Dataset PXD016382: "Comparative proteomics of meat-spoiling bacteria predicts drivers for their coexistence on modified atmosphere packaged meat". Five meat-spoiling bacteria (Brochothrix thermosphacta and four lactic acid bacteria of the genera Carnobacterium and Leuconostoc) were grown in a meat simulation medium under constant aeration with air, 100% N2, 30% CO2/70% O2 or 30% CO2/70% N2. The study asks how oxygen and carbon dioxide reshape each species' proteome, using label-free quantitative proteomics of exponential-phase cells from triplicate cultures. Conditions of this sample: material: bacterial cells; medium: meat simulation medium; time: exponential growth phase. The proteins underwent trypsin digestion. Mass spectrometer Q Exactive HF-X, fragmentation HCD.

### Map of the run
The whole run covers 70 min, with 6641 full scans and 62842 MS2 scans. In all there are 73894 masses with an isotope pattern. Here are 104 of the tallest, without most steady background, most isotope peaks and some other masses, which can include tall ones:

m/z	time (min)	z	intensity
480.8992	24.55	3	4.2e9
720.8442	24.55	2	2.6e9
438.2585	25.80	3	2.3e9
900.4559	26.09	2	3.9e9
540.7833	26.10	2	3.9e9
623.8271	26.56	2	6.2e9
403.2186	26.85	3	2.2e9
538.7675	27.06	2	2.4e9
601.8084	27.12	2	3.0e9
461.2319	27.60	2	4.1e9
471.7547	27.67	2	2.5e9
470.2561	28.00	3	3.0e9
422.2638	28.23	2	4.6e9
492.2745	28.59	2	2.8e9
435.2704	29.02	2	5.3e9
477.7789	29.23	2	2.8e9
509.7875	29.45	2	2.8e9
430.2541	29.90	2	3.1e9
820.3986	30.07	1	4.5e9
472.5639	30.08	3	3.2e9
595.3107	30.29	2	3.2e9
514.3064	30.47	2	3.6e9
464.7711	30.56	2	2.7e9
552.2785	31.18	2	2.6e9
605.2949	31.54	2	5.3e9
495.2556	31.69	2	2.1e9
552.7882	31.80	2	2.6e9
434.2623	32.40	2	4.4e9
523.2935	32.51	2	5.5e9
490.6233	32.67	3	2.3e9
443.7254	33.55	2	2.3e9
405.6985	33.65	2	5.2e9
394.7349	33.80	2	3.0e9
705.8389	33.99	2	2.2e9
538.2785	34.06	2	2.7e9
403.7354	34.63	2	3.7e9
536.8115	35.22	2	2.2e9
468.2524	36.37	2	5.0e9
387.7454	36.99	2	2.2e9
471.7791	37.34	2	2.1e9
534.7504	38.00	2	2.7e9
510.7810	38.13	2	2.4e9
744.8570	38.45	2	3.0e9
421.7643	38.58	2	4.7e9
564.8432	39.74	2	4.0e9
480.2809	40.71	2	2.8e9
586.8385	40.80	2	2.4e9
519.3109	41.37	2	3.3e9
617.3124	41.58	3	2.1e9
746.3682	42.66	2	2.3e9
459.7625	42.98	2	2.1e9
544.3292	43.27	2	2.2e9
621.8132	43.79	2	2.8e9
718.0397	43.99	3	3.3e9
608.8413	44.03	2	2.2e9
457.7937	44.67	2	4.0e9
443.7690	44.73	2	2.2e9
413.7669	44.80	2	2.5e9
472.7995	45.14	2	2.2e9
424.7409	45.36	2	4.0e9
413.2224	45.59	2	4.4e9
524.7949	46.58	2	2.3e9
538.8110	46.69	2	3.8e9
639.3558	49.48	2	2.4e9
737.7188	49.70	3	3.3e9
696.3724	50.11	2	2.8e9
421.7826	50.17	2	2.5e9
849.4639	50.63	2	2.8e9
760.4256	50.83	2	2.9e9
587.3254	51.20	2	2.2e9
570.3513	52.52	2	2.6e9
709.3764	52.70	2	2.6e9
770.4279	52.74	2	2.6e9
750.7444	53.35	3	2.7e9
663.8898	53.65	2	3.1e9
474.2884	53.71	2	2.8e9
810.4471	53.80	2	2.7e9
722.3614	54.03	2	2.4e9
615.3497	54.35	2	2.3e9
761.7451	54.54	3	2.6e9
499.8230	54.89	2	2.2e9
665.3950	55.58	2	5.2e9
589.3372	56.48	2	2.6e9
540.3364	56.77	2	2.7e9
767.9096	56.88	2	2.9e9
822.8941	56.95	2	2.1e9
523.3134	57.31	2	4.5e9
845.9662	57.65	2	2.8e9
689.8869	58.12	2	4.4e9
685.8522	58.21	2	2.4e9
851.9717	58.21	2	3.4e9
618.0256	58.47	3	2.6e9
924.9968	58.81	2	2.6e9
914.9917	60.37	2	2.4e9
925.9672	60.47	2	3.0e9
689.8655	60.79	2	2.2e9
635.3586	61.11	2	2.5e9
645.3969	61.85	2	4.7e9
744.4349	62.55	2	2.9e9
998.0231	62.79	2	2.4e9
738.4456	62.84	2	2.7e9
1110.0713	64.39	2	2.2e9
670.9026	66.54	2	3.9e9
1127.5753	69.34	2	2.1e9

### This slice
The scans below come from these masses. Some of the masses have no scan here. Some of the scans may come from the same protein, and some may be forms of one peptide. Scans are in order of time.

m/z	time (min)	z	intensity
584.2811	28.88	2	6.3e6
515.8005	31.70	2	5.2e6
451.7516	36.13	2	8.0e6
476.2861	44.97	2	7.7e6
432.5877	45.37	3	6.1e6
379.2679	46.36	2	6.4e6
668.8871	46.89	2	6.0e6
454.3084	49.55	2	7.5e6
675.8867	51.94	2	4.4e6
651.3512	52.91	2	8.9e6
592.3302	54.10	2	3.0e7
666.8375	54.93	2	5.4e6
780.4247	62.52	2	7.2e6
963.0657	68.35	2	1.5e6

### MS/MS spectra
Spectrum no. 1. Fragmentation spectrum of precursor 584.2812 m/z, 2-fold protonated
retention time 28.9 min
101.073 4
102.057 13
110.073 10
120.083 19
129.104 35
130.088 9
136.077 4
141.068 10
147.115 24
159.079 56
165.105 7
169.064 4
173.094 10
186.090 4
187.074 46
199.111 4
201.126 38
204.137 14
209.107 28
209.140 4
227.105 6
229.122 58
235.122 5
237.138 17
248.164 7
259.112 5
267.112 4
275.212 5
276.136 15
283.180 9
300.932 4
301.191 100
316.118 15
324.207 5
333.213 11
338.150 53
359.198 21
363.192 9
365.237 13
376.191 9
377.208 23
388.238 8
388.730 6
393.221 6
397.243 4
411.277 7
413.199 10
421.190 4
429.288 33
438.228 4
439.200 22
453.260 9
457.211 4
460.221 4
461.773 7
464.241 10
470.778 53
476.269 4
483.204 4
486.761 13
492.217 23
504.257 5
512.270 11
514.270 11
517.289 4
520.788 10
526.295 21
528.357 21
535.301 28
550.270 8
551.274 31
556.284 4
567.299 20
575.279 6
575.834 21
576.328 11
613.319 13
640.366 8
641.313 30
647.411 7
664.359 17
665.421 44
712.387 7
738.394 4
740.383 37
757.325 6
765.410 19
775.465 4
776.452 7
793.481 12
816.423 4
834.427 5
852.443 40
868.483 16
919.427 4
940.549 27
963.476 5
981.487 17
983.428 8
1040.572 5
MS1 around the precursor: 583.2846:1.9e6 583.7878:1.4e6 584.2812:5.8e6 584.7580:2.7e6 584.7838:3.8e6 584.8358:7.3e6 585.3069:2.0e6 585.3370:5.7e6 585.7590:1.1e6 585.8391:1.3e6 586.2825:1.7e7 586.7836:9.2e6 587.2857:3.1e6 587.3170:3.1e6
Possible peptides:
  DAESTLSTSEK, 0.99
Annotation:
102.057  imm(E)
129.104  y1-H2O
130.088  y1-NH3
147.115  y1
159.079  a2
169.064  b2-H2O
187.074  b2
316.118  b3
363.192  y3
464.241  y4
551.274  y5
575.279  p-H2O^2
664.359  y6
765.410  y7
834.427  y8-H2O
852.443  y8
963.476  y9-H2O
981.487  y9

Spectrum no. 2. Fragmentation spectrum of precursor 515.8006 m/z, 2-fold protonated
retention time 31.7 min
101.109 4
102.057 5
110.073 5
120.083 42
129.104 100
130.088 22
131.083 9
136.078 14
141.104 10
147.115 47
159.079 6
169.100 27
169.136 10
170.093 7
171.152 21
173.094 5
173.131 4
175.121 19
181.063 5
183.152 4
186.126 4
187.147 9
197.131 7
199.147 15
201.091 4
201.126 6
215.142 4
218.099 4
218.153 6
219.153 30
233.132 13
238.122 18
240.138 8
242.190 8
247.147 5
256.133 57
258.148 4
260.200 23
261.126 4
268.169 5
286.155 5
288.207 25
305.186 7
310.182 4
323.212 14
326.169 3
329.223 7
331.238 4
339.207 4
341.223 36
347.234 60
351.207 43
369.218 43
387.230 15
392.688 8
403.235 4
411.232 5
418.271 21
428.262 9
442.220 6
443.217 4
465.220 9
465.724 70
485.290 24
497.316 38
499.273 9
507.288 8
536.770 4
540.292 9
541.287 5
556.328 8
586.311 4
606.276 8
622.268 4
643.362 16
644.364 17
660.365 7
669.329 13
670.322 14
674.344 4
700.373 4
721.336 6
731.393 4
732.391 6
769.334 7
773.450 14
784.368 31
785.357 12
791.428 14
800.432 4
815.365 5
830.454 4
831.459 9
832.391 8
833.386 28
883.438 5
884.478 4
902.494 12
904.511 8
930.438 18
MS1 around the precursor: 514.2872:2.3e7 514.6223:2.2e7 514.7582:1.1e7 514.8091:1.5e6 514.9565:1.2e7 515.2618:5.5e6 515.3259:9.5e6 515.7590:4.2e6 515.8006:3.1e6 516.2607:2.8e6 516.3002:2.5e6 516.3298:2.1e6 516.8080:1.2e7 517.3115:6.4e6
Possible peptides:
  KELAEELAK, 0.90
Annotation:
101.109  a1
102.057  imm(E)
129.104  y1-H2O
130.088  y1-NH3
147.115  y1
201.126  y2-NH3
218.153  y2
240.138  b2-H2O
258.148  b2
331.238  y3
387.230  y7^2
507.288  p-NH3^2
660.365  y6
773.450  y7
884.478  b8
902.494  y8

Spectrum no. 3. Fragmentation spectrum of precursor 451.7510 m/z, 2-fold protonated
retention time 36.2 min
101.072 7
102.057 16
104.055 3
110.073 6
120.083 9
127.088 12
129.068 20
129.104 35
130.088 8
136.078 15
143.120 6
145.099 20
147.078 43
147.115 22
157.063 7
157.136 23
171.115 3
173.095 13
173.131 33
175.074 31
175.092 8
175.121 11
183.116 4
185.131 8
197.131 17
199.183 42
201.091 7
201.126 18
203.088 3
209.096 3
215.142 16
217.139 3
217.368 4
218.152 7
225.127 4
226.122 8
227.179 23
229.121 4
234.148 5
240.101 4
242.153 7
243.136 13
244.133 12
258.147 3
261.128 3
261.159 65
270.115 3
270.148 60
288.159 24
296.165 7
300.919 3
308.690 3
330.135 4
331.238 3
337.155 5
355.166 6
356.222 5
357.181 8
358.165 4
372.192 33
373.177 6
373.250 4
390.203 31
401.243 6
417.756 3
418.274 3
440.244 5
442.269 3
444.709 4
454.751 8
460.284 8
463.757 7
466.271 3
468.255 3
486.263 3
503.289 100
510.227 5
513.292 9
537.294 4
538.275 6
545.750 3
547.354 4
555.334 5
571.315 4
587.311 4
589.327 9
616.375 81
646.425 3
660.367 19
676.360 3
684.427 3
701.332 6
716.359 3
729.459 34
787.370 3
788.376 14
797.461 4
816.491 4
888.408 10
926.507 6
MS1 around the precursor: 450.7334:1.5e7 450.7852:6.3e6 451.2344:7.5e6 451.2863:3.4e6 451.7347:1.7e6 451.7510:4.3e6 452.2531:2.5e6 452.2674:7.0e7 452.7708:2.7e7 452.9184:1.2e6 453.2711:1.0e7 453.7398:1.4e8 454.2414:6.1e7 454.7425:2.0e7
Compared with scan 2, this peptide measures about 128.10 Da lighter. Shared peaks include scan 2's y1, y2, y3 and y6.
Possible peptides:
  ELAEELAK, 0.90
Annotation:
102.057  a1
129.104  y1-H2O
130.088  y1-NH3
147.115  y1
201.126  y2-NH3
215.142  a2
218.152  y2
225.127  b2-H2O
243.136  b2
296.165  b3-H2O
331.238  y3
442.269  y4-H2O
460.284  y4
571.315  y5-H2O
589.327  y5
660.367  y6

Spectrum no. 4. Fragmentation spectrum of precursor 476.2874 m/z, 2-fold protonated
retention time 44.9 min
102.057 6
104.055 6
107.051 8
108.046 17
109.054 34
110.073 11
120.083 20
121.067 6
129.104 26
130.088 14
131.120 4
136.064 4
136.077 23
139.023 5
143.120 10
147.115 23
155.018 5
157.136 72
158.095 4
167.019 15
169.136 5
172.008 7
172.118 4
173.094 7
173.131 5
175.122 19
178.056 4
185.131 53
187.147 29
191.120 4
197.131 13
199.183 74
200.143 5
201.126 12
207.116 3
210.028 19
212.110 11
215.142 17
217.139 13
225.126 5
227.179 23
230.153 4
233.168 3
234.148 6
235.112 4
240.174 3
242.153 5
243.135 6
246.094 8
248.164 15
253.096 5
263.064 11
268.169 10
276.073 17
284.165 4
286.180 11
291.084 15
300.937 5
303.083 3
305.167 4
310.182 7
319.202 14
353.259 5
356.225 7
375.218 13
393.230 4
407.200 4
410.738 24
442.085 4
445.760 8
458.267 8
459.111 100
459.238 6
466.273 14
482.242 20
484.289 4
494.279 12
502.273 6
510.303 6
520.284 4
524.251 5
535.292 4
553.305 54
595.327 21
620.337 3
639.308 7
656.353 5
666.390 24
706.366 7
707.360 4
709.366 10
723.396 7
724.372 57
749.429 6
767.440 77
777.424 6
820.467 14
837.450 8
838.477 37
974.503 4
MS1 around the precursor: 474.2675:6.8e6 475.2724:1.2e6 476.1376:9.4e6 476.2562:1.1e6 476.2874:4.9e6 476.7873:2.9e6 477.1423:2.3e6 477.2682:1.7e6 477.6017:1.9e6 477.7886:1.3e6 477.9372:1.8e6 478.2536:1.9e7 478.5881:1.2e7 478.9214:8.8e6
Possible peptides:
  LATLSFATK, 0.99
Annotation:
120.083  imm(F)
129.104  y1-H2O
130.088  y1-NH3
147.115  y1
157.136  a2
185.131  b2
225.126  y4-NH3^2
230.153  y2-H2O
248.164  y2
268.169  b3-H2O
286.180  b3
319.202  y3
375.218  y7-H2O^2
407.200  internal SFAT
410.738  y8-H2O^2
466.273  y4
535.292  y5-H2O
553.305  y5
666.390  y6
749.429  y7-H2O
767.440  y7
820.467  y8-H2O
838.477  y8

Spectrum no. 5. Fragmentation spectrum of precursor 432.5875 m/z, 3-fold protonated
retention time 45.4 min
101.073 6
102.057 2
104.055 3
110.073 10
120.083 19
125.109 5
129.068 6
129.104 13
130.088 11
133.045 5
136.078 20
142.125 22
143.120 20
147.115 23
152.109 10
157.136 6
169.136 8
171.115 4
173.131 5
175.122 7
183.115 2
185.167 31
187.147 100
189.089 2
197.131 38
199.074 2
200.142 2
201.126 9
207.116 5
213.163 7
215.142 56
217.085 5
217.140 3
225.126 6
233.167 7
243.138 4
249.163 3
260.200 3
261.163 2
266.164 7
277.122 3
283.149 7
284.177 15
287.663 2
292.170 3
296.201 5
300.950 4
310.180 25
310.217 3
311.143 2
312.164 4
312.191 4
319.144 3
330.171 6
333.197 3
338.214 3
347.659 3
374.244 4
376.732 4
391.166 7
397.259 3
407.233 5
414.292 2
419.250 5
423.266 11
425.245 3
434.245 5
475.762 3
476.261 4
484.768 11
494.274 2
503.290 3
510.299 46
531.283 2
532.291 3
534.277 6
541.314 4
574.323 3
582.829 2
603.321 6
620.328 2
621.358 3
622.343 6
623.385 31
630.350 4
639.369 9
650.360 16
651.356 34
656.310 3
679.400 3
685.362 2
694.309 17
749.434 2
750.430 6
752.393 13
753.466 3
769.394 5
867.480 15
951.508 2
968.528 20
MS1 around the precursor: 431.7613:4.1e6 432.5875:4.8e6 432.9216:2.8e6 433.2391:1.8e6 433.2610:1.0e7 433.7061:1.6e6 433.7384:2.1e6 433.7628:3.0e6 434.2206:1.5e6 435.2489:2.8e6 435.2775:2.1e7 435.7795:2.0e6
Possible peptides:
  LTLTDLQNIHK, 0.99
Annotation:
101.073  imm(Q)
110.073  imm(H)
129.104  y1-H2O
130.088  y1-NH3
147.115  y1
187.147  a2
197.131  b2-H2O
215.142  b2
266.164  y2-H2O
284.177  y2
310.217  b3-H2O
330.171  internal LTD
376.732  y6^2
397.259  y3
434.245  y7^2
475.762  y8-H2O^2
476.261  y8-NH3^2
484.768  y8^2
494.274  y4-NH3
541.314  y9^2
582.829  y10-H2O^2
622.343  y5-NH3
639.369  y5
867.480  y7
951.508  y8-NH3
968.528  y8
Probably co-isolated: LVFENLK (2+, m/z 431.76): b2 213.163, y2 260.200, y3 374.244, y4 503.290, b5 603.321, y5 650.360, y6 749.434

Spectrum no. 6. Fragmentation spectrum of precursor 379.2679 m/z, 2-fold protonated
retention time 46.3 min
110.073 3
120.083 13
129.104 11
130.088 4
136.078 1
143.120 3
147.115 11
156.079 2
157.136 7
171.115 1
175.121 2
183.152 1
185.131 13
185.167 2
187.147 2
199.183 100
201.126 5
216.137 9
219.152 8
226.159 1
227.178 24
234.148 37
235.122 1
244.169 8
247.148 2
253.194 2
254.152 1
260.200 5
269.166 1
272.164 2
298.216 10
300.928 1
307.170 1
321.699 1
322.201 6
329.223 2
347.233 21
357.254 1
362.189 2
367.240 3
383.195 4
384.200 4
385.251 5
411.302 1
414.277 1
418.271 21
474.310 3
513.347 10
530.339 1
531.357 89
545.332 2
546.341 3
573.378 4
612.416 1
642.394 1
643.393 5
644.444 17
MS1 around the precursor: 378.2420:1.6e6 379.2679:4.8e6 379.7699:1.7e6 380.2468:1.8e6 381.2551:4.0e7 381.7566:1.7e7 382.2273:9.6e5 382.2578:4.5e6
Possible peptides:
  LILALSK, 0.75
  ILIAISK, 0.25
I/L variants: identical fragment masses.
Annotation under the best match:
129.104  y1-H2O
130.088  y1-NH3
147.115  y1
157.136  internal LA-CO
185.131  internal LA
199.183  a2
201.126  y4-NH3^2
216.137  y2-H2O
227.178  b2
234.148  y2
254.152  internal ALS-H2O
272.164  internal ALS
298.216  internal ILA
329.223  y3-H2O
347.233  y3
385.251  internal LALS
411.302  b4
418.271  y4
513.347  y5-H2O
531.357  y5
644.444  y6

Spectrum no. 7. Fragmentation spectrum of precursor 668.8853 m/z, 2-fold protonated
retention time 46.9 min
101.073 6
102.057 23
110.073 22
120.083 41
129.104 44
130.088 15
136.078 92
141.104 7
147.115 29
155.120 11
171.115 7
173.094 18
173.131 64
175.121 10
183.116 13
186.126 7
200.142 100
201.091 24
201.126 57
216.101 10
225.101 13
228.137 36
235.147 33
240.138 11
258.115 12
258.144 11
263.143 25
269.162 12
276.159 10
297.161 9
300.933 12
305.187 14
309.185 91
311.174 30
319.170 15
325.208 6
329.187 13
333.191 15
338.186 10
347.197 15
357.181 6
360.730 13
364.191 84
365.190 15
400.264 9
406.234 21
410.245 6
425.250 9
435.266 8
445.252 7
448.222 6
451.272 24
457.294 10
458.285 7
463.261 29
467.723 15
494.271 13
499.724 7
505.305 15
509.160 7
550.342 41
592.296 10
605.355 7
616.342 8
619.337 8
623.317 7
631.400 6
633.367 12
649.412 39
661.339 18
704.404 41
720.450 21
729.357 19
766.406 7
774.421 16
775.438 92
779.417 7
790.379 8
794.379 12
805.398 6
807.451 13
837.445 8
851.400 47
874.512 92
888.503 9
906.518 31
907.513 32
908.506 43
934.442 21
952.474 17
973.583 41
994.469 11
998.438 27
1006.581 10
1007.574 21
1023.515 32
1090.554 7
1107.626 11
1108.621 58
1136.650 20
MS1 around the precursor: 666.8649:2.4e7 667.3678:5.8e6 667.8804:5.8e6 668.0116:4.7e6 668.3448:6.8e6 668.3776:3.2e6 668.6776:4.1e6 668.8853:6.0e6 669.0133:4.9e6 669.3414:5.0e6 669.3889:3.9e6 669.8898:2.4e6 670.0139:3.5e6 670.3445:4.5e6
Possible peptides:
  SLYVVAAQVTGTK, 0.99
Annotation:
101.073  imm(Q)
129.104  y1-H2O
130.088  y1-NH3
136.078  imm(Y)
147.115  y1
173.131  a2
183.116  b2-H2O
201.126  b2
305.187  y3
311.174  internal QVT-H2O
329.187  internal QVT
364.191  b3
406.234  y4
435.266  a4
445.252  b4-H2O
463.261  b4
505.305  y5
616.342  y6-NH3
633.367  b6
704.404  b7
775.438  y8
874.512  y9
973.583  y10
1136.650  y11
Probably co-isolated: HSLIVVAEGVM(ox)GGNEFAEK (3+, m/z 668.34): b2 225.101, y2 276.159, b3 338.186, y3 347.197, b4 451.272, y4 494.271, b5 550.342, b6 649.412, b7 720.450, y7 794.379, y8 851.400, b9 906.518, y9 998.438

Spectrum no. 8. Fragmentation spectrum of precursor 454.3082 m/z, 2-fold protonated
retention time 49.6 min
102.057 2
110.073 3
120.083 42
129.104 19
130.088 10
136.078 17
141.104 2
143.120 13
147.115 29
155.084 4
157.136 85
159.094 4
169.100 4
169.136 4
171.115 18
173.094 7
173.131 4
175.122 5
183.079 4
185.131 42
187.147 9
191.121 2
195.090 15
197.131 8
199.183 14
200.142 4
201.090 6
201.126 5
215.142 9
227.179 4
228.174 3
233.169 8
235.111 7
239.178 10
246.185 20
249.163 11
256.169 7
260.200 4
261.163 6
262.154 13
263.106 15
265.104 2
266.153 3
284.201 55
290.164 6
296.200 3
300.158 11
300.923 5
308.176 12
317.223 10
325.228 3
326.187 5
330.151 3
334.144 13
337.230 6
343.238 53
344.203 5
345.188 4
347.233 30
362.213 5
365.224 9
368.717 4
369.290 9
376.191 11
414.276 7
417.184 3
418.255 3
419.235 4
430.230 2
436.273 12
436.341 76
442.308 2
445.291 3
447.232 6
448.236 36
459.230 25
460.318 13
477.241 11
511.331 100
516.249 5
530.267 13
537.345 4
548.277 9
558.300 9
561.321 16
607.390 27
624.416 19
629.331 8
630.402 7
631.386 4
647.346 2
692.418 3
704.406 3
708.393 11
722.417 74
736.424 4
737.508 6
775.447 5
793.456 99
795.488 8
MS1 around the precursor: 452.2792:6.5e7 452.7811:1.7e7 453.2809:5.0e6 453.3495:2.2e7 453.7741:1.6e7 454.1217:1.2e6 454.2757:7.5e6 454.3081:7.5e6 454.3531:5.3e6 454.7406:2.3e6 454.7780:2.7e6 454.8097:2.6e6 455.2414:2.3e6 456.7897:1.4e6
Possible peptides:
  LGLIPAPVK, 0.98
Annotation:
129.104  y1-H2O
130.088  y1-NH3
143.120  a2
147.115  y1
171.115  b2
228.174  y2-H2O
246.185  y2
256.169  y5^2
266.153  internal PAP
284.201  b3
325.228  y3-H2O
343.238  y3
365.224  internal PAPV
414.276  y4
511.331  y5
607.390  y6-NH3
624.416  y6
737.508  y7

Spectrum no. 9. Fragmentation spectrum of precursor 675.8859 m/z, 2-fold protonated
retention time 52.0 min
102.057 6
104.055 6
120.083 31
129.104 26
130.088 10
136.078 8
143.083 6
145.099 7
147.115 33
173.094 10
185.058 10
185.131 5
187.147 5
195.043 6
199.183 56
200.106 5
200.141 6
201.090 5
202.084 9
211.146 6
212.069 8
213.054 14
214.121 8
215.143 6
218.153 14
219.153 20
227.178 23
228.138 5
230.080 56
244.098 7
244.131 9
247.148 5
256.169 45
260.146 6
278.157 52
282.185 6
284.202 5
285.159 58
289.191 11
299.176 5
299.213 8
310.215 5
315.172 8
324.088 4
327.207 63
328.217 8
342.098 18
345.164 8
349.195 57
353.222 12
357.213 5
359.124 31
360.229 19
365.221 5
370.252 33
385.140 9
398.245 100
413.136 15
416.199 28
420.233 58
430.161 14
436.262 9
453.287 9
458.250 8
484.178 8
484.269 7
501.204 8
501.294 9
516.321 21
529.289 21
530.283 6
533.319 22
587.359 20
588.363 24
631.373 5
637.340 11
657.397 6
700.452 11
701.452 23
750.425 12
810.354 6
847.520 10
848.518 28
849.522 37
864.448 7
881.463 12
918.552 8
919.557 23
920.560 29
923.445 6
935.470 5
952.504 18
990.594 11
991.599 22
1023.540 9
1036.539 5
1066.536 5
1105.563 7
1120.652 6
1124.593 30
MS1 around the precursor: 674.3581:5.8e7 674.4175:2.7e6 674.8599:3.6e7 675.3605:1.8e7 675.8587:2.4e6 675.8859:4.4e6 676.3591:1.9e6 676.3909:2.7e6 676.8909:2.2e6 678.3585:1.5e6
Possible peptides:
  IITAAMINNYVK, 0.99
Annotation:
104.055  imm(M)
129.104  y1-H2O
130.088  y1-NH3
136.078  imm(Y)
147.115  y1
199.183  a2
227.178  b2
310.215  b3-H2O
637.340  y5
750.425  y6
864.448  y7-NH3
881.463  y7
935.470  y8-NH3
952.504  y8
1023.540  y9
1124.593  y10
Probably co-isolated: DNEAAFLAGVAAAK (2+, m/z 674.36): y2 218.153, b2 230.080, y3 289.191, b3 359.124, y4 360.229, b4 430.161, b5 501.204, y6 516.321, y7 587.359, y9 847.520, y10 918.552

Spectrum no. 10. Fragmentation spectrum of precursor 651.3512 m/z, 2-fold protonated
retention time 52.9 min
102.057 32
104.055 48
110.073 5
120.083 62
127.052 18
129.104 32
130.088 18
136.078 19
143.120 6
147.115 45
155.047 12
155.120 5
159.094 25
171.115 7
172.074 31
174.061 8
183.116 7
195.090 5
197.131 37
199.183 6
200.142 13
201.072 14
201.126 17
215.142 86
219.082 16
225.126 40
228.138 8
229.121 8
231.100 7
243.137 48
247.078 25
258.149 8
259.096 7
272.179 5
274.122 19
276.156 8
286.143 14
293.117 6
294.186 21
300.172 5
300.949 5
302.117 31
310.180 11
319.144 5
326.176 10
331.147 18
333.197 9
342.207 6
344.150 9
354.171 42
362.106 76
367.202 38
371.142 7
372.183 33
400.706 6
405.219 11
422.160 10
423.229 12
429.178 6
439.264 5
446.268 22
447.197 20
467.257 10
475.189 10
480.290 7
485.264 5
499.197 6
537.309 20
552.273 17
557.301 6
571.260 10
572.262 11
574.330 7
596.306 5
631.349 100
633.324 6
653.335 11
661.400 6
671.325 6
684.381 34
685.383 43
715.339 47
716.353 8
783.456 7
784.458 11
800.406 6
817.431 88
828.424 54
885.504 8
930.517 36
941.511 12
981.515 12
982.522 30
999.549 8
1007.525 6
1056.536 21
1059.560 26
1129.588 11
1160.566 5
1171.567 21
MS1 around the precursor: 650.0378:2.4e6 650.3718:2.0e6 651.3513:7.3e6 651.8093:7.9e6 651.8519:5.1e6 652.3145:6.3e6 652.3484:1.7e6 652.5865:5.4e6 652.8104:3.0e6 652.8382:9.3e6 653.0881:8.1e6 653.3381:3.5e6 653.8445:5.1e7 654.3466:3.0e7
Possible peptides:
  ELELWGQGLEK, 0.99
Annotation:
102.057  a1
129.104  y1-H2O
130.088  y1-NH3
147.115  y1
159.094  imm(W)
215.142  a2
225.126  b2-H2O
243.137  b2
258.149  y2-H2O
276.156  y2
354.171  b3-H2O
372.183  b3
400.706  y7-NH3^2
446.268  y4
467.257  b4-H2O
485.264  b4
557.301  y5-NH3
574.330  y5
631.349  y6
653.335  b5-H2O
800.406  y7-NH3
817.431  y7
930.517  y8
1059.560  y9
Probably co-isolated: MDDIIYEEFK (2+, m/z 651.81): b2 247.078, y2 294.186, b3 362.106, y3 423.229, b4 475.189, y4 552.273, y5 715.339, y6 828.424, y7 941.511, y8 1056.536, y9 1171.567

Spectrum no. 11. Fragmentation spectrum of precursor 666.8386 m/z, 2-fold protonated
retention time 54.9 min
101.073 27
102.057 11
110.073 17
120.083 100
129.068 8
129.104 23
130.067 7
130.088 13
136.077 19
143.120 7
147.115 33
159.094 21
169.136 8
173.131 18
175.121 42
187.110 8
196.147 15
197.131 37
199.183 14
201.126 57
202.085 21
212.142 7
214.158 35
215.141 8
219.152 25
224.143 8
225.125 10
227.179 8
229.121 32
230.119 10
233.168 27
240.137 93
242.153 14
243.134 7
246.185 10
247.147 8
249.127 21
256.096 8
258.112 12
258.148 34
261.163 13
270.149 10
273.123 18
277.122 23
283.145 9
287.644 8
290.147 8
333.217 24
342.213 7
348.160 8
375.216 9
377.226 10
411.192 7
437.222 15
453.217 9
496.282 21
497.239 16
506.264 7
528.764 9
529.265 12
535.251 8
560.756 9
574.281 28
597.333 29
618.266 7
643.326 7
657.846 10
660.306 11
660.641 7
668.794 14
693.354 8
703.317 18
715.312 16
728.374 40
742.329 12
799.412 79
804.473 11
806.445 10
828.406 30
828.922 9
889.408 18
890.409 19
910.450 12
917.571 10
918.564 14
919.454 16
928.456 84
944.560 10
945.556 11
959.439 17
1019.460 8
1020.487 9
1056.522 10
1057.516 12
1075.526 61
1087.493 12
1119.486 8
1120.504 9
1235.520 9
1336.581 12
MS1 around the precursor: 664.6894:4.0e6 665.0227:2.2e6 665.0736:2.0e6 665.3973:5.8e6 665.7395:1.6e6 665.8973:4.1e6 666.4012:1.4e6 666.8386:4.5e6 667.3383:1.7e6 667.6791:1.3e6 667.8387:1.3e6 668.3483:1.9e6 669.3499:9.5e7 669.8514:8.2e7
Possible peptides:
  GSLFEAMTYSVK, 0.99
Annotation:
102.057  imm(E)
120.083  imm(F)
129.104  y1-H2O
130.088  y1-NH3
136.077  imm(Y)
147.115  y1
240.137  b3-H2O
246.185  y2
258.148  b3
333.217  y3
348.160  internal FEA
496.282  y4
529.265  y9-H2O^2
597.333  y5
728.374  y6
799.412  y7
910.450  y8-H2O
928.456  y8
1057.516  y9-H2O
1075.526  y9
1087.493  b10

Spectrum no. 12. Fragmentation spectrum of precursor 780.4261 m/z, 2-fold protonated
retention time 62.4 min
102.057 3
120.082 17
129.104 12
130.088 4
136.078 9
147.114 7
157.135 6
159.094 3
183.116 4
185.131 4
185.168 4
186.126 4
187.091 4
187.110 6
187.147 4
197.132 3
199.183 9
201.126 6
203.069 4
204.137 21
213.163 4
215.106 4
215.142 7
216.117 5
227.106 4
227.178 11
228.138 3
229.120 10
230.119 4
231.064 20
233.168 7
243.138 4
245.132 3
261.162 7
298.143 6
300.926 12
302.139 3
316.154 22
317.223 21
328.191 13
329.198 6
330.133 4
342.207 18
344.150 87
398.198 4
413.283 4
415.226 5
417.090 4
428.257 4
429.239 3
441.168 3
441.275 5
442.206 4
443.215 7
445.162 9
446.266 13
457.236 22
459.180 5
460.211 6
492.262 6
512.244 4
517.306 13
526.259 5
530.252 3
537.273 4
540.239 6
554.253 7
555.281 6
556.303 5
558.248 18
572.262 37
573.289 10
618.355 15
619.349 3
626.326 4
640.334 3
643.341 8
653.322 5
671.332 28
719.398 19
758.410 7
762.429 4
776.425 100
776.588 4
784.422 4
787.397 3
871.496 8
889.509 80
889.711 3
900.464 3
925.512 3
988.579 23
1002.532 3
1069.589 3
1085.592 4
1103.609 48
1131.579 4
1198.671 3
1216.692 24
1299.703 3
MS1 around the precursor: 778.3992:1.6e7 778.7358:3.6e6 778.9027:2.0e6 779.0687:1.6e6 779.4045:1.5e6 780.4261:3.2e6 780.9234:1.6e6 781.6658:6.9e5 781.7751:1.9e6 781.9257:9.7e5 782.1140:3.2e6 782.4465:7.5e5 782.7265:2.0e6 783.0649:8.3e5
Possible peptides:
  DDILDVIGTTAELGK, 0.99
Annotation:
102.057  imm(E)
129.104  y1-H2O
130.088  y1-NH3
147.114  y1
185.168  internal VI-CO
186.126  y2-H2O
187.110  y2-NH3
199.183  internal IL-CO
201.126  internal DI-CO
203.069  a2
204.137  y2
213.163  internal VI
215.106  internal DV
215.142  internal EL-CO
227.178  internal IL
229.120  internal DI
231.064  b2
243.138  internal EL
302.139  internal TAE
316.154  a3
317.223  y3
328.191  internal LDV
342.207  internal DIL
344.150  b3
415.226  internal TAEL
428.257  y4-H2O
429.239  y4-NH3
441.275  internal ILDV
446.266  y4
457.236  b4
517.306  y5
554.253  b5-H2O
572.262  b5
618.355  y6
643.341  a6
653.322  b6-H2O
671.332  b6
719.398  y7
758.410  y8-H2O
776.425  y8
784.422  b7
871.496  y9-H2O
889.509  y9
988.579  y10
1085.592  y11-H2O
1103.609  y11
1198.671  y12-H2O
1216.692  y12

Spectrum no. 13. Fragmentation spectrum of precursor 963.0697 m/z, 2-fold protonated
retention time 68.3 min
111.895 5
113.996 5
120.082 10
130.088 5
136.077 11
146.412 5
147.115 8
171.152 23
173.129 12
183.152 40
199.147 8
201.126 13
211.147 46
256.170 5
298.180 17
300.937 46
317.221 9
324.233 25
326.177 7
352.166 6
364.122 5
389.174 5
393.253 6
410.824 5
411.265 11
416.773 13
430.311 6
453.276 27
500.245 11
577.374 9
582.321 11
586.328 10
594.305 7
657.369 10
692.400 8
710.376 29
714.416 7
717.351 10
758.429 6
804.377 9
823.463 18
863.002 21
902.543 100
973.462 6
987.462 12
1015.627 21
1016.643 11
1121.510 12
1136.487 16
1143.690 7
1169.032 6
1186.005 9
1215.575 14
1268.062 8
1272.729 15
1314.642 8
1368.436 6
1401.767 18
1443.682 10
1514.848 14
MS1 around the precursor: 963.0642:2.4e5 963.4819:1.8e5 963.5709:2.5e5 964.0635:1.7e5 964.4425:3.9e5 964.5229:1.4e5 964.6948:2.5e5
Possible peptides:
  SIPILEEQIPIDFLAVK, 0.99
Annotation:
120.082  imm(F)
130.088  y1-NH3
147.115  y1
173.129  a2
201.126  b2
298.180  b3
317.221  y3
324.233  internal IPI
393.253  b4-H2O
411.265  b4
430.311  y4
453.276  internal PILE
577.374  y5
582.321  internal PILEE
586.328  internal PIDFL
657.369  internal PIDFLA
692.400  y6
710.376  internal PILEEQ
863.002  y15^2
902.543  y8
1015.627  y9
1143.690  y10
1272.729  y11
1401.767  y12
1514.848  y13

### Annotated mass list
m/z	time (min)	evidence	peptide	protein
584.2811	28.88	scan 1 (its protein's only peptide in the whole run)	DAESTLSTSEK	NfeD family protein (A0AAW9JUU1) (rests on one peptide)
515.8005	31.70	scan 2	KELAEELAK	Farnesyl diphosphate synthase (A0AAW9JRU1)
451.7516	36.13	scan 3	ELAEELAK	Farnesyl diphosphate synthase (A0AAW9JRU1)
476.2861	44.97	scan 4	LATLSFATK	DUF1836 domain-containing protein (A0AAW9K8C7)
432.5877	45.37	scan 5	LTLTDLQNIHK	Farnesyl diphosphate synthase (A0AAW9JRU1)
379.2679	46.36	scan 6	LILALSK (I or L uncertain)	Farnesyl diphosphate synthase (A0AAW9JRU1)
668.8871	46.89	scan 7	SLYVVAAQVTGTK	DUF1836 domain-containing protein (A0AAW9K8C7)
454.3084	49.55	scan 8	LGLIPAPVK	DUF1836 domain-containing protein (A0AAW9K8C7)
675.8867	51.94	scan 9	IITAAMINNYVK	DUF1836 domain-containing protein (A0AAW9K8C7)
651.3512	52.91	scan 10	ELELWGQGLEK	DUF1836 domain-containing protein (A0AAW9K8C7)
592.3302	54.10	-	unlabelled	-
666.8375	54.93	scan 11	GSLFEAMTYSVK	Farnesyl diphosphate synthase (A0AAW9JRU1)
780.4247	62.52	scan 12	DDILDVIGTTAELGK	Farnesyl diphosphate synthase (A0AAW9JRU1)
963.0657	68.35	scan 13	SIPILEEQIPIDFLAVK	DUF1836 domain-containing protein (A0AAW9K8C7)

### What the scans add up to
- Scans 2, 3, 5, 6, 11 and 12: 6 peptides of Farnesyl diphosphate synthase (RAK27_06625, A0AAW9JRU1). These scans cover residues 30-41, 138-144, 166-176, 219-233 and 257-265 of its 293 residues.
- Scans 4, 7, 8, 9, 10 and 13: 6 peptides of DUF1836 domain-containing protein (RAK27_07625, A0AAW9K8C7). These scans cover residues 7-17, 55-75 and 128-166 of its 188 residues.